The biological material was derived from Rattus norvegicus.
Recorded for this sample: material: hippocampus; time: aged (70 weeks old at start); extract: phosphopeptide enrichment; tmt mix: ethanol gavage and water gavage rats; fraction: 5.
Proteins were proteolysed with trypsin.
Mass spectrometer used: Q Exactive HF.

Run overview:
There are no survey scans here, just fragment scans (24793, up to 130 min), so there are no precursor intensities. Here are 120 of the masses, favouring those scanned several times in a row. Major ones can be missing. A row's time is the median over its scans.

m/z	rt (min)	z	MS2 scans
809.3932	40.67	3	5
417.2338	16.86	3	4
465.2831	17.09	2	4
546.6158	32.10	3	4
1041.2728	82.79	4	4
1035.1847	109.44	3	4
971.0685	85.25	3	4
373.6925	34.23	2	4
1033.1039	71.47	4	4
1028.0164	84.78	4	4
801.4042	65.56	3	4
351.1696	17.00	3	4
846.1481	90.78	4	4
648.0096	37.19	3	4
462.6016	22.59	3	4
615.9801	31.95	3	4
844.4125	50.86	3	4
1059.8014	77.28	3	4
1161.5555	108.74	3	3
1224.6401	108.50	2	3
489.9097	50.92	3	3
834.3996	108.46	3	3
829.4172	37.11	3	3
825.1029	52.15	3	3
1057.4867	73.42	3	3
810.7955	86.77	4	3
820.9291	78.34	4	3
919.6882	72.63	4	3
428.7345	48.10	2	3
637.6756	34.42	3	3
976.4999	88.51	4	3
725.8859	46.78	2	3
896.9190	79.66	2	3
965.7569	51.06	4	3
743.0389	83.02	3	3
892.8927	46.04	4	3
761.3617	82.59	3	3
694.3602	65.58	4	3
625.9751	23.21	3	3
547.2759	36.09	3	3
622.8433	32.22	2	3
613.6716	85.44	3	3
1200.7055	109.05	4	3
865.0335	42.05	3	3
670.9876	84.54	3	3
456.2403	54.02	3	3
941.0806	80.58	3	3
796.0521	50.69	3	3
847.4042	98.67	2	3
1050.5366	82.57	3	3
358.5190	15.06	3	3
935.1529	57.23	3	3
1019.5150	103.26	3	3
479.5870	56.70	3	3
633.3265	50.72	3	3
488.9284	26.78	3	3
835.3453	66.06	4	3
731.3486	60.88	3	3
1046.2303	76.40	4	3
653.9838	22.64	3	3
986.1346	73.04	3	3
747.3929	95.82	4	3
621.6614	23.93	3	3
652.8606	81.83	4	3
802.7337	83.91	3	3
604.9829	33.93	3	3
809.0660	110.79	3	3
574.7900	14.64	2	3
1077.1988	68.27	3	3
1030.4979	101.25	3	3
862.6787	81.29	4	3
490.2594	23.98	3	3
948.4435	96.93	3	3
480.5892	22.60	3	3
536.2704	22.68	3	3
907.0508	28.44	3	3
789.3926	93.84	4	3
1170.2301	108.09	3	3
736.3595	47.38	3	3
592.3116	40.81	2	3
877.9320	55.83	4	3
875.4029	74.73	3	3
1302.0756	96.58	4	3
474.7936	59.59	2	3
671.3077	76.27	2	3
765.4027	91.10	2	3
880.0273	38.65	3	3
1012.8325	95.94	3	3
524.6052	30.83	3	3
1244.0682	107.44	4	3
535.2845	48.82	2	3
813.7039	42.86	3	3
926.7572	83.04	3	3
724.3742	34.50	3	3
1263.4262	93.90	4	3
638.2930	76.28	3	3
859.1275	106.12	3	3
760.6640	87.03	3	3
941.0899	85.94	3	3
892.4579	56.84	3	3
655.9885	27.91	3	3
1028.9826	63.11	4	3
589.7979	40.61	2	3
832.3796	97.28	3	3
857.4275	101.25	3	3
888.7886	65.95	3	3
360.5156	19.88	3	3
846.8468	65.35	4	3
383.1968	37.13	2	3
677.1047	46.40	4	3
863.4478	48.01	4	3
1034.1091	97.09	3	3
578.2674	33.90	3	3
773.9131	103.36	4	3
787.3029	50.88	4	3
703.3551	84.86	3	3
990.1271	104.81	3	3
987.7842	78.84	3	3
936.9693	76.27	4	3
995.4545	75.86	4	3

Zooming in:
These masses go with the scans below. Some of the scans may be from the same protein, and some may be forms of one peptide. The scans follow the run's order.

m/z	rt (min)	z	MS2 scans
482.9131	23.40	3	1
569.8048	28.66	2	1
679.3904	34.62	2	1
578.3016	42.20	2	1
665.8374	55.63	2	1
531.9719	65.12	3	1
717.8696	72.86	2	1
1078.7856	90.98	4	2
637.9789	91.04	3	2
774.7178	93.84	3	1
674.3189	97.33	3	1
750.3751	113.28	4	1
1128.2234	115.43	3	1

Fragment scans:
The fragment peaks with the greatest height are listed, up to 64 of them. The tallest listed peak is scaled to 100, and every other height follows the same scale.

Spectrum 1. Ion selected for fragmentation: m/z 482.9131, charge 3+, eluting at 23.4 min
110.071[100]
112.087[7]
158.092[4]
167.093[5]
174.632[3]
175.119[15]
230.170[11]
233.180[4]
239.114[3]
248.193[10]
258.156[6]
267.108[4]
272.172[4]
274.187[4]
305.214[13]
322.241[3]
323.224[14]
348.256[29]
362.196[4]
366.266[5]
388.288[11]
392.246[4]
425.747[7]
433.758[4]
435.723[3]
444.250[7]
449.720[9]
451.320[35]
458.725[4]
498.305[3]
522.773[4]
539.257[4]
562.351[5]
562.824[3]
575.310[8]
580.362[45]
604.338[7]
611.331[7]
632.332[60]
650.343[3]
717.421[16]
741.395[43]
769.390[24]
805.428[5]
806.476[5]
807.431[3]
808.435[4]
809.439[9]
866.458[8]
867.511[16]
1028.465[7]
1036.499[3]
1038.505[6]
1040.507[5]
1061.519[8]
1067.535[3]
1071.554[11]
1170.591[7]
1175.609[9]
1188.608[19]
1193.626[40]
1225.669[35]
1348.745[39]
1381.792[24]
Candidate sequences:
- [TMTpro]-SGS[Phospho]GGHEK[TMTpro] 75%
- [TMTpro]-S[Phospho]GSGGHEK[TMTpro] 5%
The fragments leave the site open.
Fragment ions under the best match:
ion	m/z
imm(H)	110.071
whole tag	305.214
b1	392.246
b7-H3PO4^2	449.720
y1	451.320
y2-H2O	562.351
b4-H3PO4	575.310
y2	580.362
b5-H3PO4	632.332
y3	717.421
b6-H3PO4	769.390

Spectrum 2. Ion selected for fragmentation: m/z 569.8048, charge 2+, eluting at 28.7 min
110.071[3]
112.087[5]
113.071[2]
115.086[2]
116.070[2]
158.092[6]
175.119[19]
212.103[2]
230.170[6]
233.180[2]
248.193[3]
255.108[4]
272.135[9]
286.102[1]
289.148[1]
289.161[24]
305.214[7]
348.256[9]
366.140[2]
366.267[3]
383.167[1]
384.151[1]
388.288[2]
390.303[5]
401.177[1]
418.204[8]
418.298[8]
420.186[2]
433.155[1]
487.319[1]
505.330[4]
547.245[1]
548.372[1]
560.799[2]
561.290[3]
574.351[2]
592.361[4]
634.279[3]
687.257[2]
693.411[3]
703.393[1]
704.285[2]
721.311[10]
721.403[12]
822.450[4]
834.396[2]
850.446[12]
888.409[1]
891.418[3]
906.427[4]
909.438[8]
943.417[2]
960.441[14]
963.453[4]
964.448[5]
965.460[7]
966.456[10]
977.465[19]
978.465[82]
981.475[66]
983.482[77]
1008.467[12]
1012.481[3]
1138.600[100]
Candidate sequences:
- [TMTpro]-ISSEENR 99%
Fragment ions:
ion	m/z
imm(R-NH3)	112.087
y1-NH3	158.092
y1	175.119
y2-NH3	272.135
y2	289.161
whole tag	305.214
a1	390.303
y3-NH3	401.177
y3	418.204
b1	418.298
internal SSEE	433.155
b2-H2O	487.319
b2	505.330
y4	547.245
parent-H2O^2	560.799
parent-NH3^2	561.290
b3-H2O	574.351
b3	592.361
y5	634.279
a4	693.411
b4-H2O	703.393
y6-NH3	704.285
y6	721.311
b4	721.403
a5	822.450
b5	850.446
parent	1138.600

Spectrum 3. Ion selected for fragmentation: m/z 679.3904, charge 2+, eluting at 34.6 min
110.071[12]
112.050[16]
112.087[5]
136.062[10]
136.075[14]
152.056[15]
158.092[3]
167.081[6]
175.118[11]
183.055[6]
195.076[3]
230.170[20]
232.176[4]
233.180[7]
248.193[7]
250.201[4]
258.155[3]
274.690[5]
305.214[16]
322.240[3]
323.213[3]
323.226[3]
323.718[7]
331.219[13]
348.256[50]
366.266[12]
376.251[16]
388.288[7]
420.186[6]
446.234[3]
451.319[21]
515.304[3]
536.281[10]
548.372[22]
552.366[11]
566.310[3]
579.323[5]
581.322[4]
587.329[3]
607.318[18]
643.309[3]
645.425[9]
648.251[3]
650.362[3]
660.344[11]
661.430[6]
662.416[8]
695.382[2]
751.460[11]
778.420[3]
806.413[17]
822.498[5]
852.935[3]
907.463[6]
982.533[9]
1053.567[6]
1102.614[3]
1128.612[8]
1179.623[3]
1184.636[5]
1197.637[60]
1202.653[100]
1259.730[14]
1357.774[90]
Candidate sequences:
- [TMTpro]-AC[Carbamidomethyl]AAQTK[TMTpro] 99%
Fragment ions:
ion	m/z
whole tag	305.214
a1	348.256
b1	376.251
y1	451.319
b2	536.281
y2	552.366
a3	579.323
b3	607.318
b4-H2O	660.344
y3-H2O	662.416
y4	751.460
a5	778.420
b5	806.413
y5	822.498
b6	907.463
y6	982.533
parent	1357.774

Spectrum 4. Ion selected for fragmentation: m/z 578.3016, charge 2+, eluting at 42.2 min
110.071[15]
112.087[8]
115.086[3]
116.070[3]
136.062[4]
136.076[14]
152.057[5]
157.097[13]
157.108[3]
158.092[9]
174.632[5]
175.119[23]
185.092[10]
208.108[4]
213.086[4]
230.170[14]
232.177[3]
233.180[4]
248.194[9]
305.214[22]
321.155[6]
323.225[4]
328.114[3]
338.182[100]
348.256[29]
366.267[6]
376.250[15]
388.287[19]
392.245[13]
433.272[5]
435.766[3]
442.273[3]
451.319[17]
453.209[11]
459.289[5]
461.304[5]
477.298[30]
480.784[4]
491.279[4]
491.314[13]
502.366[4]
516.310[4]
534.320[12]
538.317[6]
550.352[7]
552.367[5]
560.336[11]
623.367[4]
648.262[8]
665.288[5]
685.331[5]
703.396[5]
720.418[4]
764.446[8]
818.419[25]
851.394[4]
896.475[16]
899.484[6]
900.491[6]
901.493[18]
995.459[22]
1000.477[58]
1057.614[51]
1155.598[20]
Candidate sequences:
- [TMTpro]-SVPDDYR 98%
Fragment ions:
ion	m/z
imm(R-NH3)	112.087
imm(Y)	136.076
y1-H2O	157.108
y1-NH3	158.092
y1	175.119
whole tag	305.214
y2-NH3	321.155
internal PDD	328.114
y2	338.182
b1	392.245
y3	453.209
b2	491.314
y5-NH3	648.262
y5	665.288
b4	703.396
b5	818.419
parent	1155.598

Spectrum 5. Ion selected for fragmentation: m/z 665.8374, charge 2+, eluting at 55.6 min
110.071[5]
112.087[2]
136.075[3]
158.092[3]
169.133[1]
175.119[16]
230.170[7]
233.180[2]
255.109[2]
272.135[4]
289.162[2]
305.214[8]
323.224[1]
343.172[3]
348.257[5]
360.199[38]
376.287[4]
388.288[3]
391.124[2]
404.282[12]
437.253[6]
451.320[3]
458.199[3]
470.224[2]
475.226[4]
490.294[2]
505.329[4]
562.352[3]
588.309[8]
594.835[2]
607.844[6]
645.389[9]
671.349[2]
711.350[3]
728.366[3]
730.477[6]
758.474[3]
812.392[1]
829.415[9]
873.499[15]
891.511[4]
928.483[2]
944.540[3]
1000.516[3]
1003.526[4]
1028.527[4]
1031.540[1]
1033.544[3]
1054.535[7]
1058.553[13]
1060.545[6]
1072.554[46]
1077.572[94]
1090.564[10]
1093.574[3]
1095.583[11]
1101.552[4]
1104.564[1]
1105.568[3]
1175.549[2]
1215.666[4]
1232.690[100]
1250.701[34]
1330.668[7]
Candidate sequences:
- [TMTpro]-VTGT[Phospho]LDANR 99%
Fragment ions:
ion	m/z
imm(R-NH3)	112.087
y1-NH3	158.092
y1	175.119
y2-NH3	272.135
y2	289.162
whole tag	305.214
y3-NH3	343.172
y3	360.199
a1	376.287
b1	404.282
y4-NH3	458.199
y4	475.226
b2	505.329
b3	562.352
y5	588.309
b4-H3PO4	645.389
y6-H3PO4	671.349
y7-H3PO4	728.366
b5-H3PO4	758.474
y8-H3PO4	829.415
b6-H3PO4	873.499
b7-H3PO4	944.540
parent	1330.668

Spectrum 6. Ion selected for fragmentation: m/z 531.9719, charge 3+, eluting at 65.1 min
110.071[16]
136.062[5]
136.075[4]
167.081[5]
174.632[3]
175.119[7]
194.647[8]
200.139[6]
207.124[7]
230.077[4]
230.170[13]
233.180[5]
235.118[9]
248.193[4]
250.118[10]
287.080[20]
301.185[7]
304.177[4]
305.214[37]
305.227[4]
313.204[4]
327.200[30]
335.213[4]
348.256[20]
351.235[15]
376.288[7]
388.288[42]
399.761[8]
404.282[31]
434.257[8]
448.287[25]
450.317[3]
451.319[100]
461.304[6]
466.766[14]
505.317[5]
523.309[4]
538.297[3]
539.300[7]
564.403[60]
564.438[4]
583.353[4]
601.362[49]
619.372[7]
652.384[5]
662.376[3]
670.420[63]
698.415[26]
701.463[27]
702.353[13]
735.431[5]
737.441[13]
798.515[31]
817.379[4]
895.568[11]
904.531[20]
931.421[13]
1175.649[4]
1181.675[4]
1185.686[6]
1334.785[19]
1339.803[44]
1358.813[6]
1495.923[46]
Candidate sequences:
- [TMTpro]-VQS[Phospho]PPHLK[TMTpro] 99%
Fragment ions:
ion	m/z
imm(H)	110.071
internal PH-CO	207.124
internal PH	235.118
whole tag	305.214
y3^2	351.235
a1	376.288
y4^2	399.761
b1	404.282
y5^2	448.287
y1	451.319
b6-H3PO4^2	466.766
b7-H3PO4^2	523.309
y2	564.403
b3-H3PO4	601.362
b4-H3PO4	698.415
y3	701.463
y4	798.515
y5	895.568

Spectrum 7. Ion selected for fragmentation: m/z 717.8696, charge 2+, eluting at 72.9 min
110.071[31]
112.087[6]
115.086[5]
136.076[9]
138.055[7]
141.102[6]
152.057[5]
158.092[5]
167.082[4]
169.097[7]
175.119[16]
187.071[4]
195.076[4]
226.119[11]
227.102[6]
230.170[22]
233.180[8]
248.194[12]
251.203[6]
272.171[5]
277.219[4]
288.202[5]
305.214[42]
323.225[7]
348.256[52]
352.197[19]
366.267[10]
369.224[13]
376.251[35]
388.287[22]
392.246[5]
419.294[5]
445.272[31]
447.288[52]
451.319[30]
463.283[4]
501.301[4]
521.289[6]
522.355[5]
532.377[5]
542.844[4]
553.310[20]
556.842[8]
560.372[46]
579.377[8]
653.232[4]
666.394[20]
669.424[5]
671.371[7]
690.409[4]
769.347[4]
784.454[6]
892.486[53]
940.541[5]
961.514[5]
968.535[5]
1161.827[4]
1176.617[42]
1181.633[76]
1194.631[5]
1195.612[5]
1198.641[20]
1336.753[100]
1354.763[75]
Candidate sequences:
- [TMTpro]-AS[Phospho]PELPSPPR 99%
Fragment ions:
ion	m/z
imm(R-NH3)	112.087
y1-NH3	158.092
y1	175.119
y2	272.171
whole tag	305.214
a1	348.256
y3-NH3	352.197
y3	369.224
b1	376.251
b2-H3PO4	445.272
y5	553.310
y6	666.394
b4-H3PO4	671.371
b4	769.347
b5-H3PO4	784.454
y8	892.486
y9-H3PO4	961.514
b7-H3PO4	968.535

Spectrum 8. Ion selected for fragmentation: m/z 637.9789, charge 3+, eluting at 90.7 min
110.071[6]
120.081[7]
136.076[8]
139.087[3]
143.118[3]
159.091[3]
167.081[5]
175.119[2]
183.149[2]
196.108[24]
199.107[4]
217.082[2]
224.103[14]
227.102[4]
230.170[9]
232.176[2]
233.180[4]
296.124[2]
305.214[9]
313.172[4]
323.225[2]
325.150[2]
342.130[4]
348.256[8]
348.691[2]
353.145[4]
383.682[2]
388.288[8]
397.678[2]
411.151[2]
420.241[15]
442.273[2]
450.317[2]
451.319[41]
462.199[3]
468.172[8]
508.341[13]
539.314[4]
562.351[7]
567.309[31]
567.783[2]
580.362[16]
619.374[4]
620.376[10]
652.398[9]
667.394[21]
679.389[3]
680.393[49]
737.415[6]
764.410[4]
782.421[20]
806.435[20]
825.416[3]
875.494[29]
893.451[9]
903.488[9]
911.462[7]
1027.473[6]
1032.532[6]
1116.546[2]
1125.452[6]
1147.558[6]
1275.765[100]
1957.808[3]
Candidate sequences:
- [TMTpro]-DFLGS[Phospho]PEDSEK[TMTpro] 99%
Fragment ions:
ion	m/z
imm(F)	120.081
internal PE-CO	199.107
internal SE	217.082
internal PE	227.102
whole tag	305.214
internal PED	342.130
b1	420.241
y1	451.319
a2	539.314
y2-H2O	562.351
b2	567.309
y8-H3PO4^2	567.783
y2	580.362
a3	652.398
y3	667.394
b3	680.393
b4	737.415
y4-H2O	764.410
y4	782.421
b5-H3PO4	806.435
y5-H2O	893.451
b6-H3PO4	903.488
y5	911.462
b7-H3PO4	1032.532
b8-H3PO4	1147.558

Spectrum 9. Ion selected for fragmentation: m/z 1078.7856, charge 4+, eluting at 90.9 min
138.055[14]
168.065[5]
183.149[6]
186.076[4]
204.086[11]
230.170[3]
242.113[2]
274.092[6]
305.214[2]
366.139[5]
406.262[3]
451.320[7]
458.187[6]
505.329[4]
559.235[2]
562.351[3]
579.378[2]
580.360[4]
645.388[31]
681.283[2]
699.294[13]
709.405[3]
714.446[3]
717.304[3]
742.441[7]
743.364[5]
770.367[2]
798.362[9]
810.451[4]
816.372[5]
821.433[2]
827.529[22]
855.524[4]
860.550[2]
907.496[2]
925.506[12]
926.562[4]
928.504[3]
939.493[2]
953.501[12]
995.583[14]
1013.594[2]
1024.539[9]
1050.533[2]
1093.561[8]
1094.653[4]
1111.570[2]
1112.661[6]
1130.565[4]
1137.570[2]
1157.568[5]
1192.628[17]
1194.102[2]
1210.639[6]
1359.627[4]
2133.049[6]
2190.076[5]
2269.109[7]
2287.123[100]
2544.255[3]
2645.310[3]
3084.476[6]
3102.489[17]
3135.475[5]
Candidate sequences:
- [TMTpro]-TVGT[Phospho]PIASVPGSTN[Deamidated]TGTVPGPEK[TMTpro]DSDSMETEEK[TMTpro] 85%
Fragment ions:
ion	m/z
internal PGS	242.113
whole tag	305.214
b1	406.262
y1	451.320
internal PGSTN[Deamidated]	458.187
b2	505.329
internal PGSTN[Deamidated]T	559.235
b3	562.351
y2	580.360
b4-H3PO4	645.388
y3	709.405
b5-H3PO4	742.441
b4	743.364
y4	810.451
b6-H3PO4	855.524
a6	925.506
b7-H3PO4	926.562
internal PGPEK[TMTpro]D	928.504
y5	939.493
b6	953.501
b8-H3PO4	1013.594
b7	1024.539
b8-H2O	1093.561
b8	1111.570
b9-H3PO4	1112.661
y7	1157.568
b9-H2O	1192.628
b9	1210.639
y9	1359.627
y13	2133.049
y14	2190.076
y15-H2O	2269.109
y15	2287.123
y18	2544.255
y19	2645.310
y24-H2O	3084.476
y24	3102.489

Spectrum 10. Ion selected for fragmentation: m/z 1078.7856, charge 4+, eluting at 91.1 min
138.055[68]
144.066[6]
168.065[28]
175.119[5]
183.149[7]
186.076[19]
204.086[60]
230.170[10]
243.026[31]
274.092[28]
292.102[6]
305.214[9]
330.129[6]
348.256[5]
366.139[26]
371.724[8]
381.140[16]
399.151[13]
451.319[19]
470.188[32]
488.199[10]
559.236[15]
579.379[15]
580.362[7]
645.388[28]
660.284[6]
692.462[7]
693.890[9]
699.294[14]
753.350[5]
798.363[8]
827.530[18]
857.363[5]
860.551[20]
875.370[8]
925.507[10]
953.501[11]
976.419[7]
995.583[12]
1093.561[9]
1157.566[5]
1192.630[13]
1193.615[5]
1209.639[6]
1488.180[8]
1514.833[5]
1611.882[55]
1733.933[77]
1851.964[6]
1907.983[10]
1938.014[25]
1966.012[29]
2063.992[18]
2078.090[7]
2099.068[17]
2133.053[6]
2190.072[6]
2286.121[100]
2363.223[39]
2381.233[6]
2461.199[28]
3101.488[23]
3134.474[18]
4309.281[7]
The same precursor as scan 9 and at about the same time. Recurring here: that scan's b6, y1, y2, y7, y13 and y14.
Candidate sequences:
- [TMTpro]-TVGT[Phospho]PIASVPGSTN[Deamidated]TGTVPGPEK[TMTpro]DSDSMETEEK[TMTpro] 65%
- [TMTpro]-TVGT[Phospho]PIASVPGSTNTGTVPGPEK[TMTpro]DSDSMETEEK[TMTpro] as its M+1 isotope 25%
The extra dalton could be deamidation or an isotope peak.
Fragment ions under the best match:
ion	m/z
whole tag	305.214
y1	451.319
y2	580.362
b4-H3PO4	645.388
a6	925.507
b6	953.501
b8-H2O	1093.561
y7	1157.566
b9-H2O	1192.630
y13	2133.053
y14	2190.072

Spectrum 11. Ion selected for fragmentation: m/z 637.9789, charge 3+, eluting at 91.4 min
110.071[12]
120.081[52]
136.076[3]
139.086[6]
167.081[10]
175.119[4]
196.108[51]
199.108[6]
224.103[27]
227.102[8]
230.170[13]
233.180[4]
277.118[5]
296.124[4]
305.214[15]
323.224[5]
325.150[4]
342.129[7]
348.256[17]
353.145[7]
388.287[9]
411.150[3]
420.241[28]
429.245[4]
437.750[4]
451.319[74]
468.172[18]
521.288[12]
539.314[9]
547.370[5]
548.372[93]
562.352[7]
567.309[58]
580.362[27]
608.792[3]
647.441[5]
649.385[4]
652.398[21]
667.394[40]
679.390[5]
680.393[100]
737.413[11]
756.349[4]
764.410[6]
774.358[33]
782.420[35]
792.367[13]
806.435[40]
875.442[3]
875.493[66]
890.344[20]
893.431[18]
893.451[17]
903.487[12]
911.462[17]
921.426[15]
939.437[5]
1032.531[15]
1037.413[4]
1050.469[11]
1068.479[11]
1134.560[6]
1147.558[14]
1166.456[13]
Same precursor as scan 8. The peaks in common include scan 8's b2, b3, b4, y1, y2, y3, y4 and y5.
Candidate sequences:
- [TMTpro]-DFLGS[Phospho]PEDSEK[TMTpro] 99%
Fragment ions:
ion	m/z
imm(F)	120.081
internal PE-CO	199.108
internal PE	227.102
whole tag	305.214
internal PED	342.129
b1	420.241
y1	451.319
a2	539.314
y2-H2O	562.352
b2	567.309
y2	580.362
y3-H2O	649.385
a3	652.398
y3	667.394
b3	680.393
b4	737.413
y4-H2O	764.410
y4	782.420
b5-H3PO4	806.435
y5-H2O	893.451
b6-H3PO4	903.487
y5	911.462
b7-H3PO4	1032.531
y8-H3PO4	1134.560
b8-H3PO4	1147.558

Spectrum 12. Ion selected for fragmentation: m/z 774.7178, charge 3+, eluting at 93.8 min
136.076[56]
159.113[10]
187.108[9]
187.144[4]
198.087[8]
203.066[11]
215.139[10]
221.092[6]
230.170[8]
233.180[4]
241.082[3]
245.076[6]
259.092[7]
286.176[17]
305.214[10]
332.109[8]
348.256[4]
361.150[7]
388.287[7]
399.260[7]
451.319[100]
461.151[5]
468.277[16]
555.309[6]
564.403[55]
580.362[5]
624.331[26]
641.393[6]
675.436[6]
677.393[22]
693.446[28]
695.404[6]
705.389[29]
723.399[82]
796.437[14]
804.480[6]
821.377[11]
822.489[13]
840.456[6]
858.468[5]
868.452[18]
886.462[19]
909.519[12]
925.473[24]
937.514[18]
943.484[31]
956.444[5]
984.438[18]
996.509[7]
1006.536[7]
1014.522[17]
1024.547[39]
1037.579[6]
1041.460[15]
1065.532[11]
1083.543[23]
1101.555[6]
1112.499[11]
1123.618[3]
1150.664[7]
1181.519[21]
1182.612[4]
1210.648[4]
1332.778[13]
Candidate sequences:
- [TMTpro]-YSS[Phospho]VYGASVSDEELK[TMTpro] 95%
Fragment ions:
ion	m/z
imm(Y)	136.076
internal SV-CO	159.113
internal SV	187.108
internal SD	203.066
internal YG	221.092
internal EE-H2O	241.082
internal DE	245.076
internal EE	259.092
whole tag	305.214
internal SDE	332.109
y1	451.319
internal SDEE	461.151
b1	468.277
b2	555.309
y2	564.403
b3-H3PO4	624.331
y3-H2O	675.436
y3	693.446
b4-H3PO4	723.399
y4-H2O	804.480
b4	821.377
y4	822.489
b5-H3PO4	886.462
y5	937.514
b6-H3PO4	943.484
a5	956.444
b5	984.438
y6-H2O	1006.536
b7-H3PO4	1014.522
y6	1024.547
b6	1041.460
b8-H3PO4	1101.555
b7	1112.499
y7	1123.618
b8-H2O	1181.519
y8	1210.648

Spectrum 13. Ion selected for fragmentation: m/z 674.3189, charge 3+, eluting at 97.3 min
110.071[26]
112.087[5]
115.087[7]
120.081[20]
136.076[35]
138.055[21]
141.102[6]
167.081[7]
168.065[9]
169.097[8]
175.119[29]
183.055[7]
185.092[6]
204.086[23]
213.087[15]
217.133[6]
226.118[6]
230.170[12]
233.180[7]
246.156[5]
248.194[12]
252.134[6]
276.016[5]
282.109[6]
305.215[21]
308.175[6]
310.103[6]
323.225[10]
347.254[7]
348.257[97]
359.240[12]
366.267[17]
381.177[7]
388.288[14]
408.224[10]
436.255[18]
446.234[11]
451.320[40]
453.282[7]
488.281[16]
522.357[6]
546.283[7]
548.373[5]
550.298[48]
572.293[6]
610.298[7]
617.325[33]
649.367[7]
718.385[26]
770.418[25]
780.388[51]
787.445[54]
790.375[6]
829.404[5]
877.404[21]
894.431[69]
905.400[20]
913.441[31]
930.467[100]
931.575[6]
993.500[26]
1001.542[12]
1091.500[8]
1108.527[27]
Candidate sequences:
- [TMTpro]-MNVS[Phospho]PDVNYEELAR 99%
Fragment ions:
ion	m/z
imm(R-NH3)	112.087
imm(Y)	136.076
y1	175.119
internal PD-CO	185.092
internal PD	213.087
y2	246.156
whole tag	305.215
y3	359.240
b1	436.255
y4	488.281
b2	550.298
y5	617.325
b3	649.367
b4-H3PO4	718.385
y6	780.388
y7-NH3	877.404
y7	894.431
b6-H3PO4	930.467
y8	993.500
y9-NH3	1091.500
y9	1108.527

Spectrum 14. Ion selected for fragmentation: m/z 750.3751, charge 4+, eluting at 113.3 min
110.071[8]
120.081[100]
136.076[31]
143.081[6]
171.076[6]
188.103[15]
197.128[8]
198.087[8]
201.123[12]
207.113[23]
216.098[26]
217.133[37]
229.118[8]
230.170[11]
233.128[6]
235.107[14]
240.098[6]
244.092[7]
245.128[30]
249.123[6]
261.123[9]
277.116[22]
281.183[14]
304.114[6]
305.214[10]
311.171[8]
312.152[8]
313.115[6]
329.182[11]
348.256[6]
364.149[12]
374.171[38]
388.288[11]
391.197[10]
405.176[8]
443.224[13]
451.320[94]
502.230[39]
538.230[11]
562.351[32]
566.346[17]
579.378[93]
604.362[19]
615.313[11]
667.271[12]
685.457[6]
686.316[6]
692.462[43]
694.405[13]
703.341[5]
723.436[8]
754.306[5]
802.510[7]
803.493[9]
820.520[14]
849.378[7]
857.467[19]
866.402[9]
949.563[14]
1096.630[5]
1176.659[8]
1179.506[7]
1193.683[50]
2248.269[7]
Candidate sequences:
- NTLNPYYNESFSFEVPFEQIQK[TMTpro] 99%
Fragment ions:
ion	m/z
imm(F)	120.081
imm(Y)	136.076
a2	188.103
internal VP	197.128
b2-H2O	198.087
internal EV-CO	201.123
internal SF-CO	207.113
b2	216.098
internal PF-CO	217.133
internal EV	229.118
internal PY-CO	233.128
internal SF	235.107
internal NE	244.092
internal PF	245.128
internal FE-CO	249.123
internal PY	261.123
internal FE	277.116
whole tag	305.214
b3-H2O	311.171
b3-NH3	312.152
b3	329.182
internal ESF	364.149
internal PFE	374.171
internal FEQ	405.176
b4	443.224
y1	451.320
internal PFEQ	502.230
internal NPYY	538.230
y2-NH3	562.351
y2	579.378
internal PFEQI	615.313
internal PYYNE	667.271
b6-NH3	686.316
y3	692.462
b6	703.341
internal PYYNES	754.306
y4-H2O	802.510
y4-NH3	803.493
y4	820.520
b7-NH3	849.378
b7	866.402
y5	949.563
y6	1096.630
y7-NH3	1176.659
y7	1193.683

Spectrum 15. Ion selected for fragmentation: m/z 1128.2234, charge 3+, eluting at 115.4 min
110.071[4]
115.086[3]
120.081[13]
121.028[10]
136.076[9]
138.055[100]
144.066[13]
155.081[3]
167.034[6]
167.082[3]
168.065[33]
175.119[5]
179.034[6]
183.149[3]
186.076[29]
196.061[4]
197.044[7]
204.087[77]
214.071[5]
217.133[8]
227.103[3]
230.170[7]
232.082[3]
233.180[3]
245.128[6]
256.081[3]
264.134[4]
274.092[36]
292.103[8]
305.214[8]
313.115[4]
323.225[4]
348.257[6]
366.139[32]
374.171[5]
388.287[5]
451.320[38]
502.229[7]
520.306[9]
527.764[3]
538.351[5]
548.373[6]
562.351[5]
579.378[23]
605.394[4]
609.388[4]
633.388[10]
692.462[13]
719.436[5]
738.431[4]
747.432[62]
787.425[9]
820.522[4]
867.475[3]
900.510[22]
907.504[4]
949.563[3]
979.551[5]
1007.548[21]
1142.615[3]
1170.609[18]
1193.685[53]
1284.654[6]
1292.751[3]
Against scan 14, the neutral mass is about 384.18 Da heavier. Recurring here: that scan's y1, y2, y3, y4, y5 and y7.
Candidate sequences:
- [TMTpro]-NTLNPYYNES[Phospho]FSFEVPFEQIQK[TMTpro] 60%
- [TMTpro]-NTLNPYYNESFS[Phospho]FEVPFEQIQK[TMTpro] 40%
The fragments leave the site open.
Fragment ions under the best match:
ion	m/z
imm(F)	120.081
imm(Y)	136.076
whole tag	305.214
internal PFE	374.171
y1	451.320
internal PFEQ	502.229
b2	520.306
y2-NH3	562.351
y2	579.378
a3	605.394
b3	633.388
y3	692.462
a4	719.436
b4	747.432
y4	820.522
y5	949.563
a6	979.551
b6	1007.548
a7	1142.615
b7	1170.609
y7	1193.685
b8	1284.654
y8	1292.751

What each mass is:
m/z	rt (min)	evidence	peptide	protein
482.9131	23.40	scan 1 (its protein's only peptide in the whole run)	[TMTpro]-SGS[Phospho]GGHEK[TMTpro] (site uncertain)	Sin3b (rests on one peptide)
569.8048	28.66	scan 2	[TMTpro]-ISSEENR	Chchd3
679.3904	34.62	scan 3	[TMTpro]-AC[Carbamidomethyl]AAQTK[TMTpro]	Psmc3
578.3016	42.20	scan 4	[TMTpro]-SVPDDYR	Llgl1
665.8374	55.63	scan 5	[TMTpro]-VTGT[Phospho]LDANR	Fscn1
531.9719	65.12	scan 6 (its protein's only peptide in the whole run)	[TMTpro]-VQS[Phospho]PPHLK[TMTpro]	Whrn (rests on one peptide)
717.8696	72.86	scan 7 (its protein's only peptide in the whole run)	[TMTpro]-AS[Phospho]PELPSPPR	Osbp2 (rests on one peptide)
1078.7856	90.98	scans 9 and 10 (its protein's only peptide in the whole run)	[TMTpro]-TVGT[Phospho]PIASVPGSTN[Deamidated]TGTVPGPEK[TMTpro]DSDSMETEEK[TMTpro]	Psmd1 (rests on one peptide)
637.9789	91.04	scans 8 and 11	[TMTpro]-DFLGS[Phospho]PEDSEK[TMTpro]	Llgl1
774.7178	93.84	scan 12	[TMTpro]-YSS[Phospho]VYGASVSDEELK[TMTpro]	Chchd3
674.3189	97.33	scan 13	[TMTpro]-MNVS[Phospho]PDVNYEELAR	Psmc3
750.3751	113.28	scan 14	NTLNPYYNESFSFEVPFEQIQK[TMTpro]	Syt1
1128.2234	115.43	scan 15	[TMTpro]-NTLNPYYNES[Phospho]FSFEVPFEQIQK[TMTpro] (site uncertain)	Syt1

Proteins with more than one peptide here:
- Scans 2 and 12: 2 peptides of Coiled-coil-helix-coiled-coil-helix domain containing 3 (Chchd3, A0A8I6AD55). These scans cover residues 49-63 and 111-117 of its 232 residues.
- Scans 3 and 13: 2 peptides of 26S proteasome regulatory subunit 6A (Psmc3, Q63569). These scans cover residues 239-245 and 373-386 of its 439 residues.
- Scans 4, 8 and 11: 2 peptides of Lethal(2) giant larvae protein homolog 1 (Llgl1, G3V6I1). These scans cover residues 183-189 and 1038-1048 of its 1067 residues.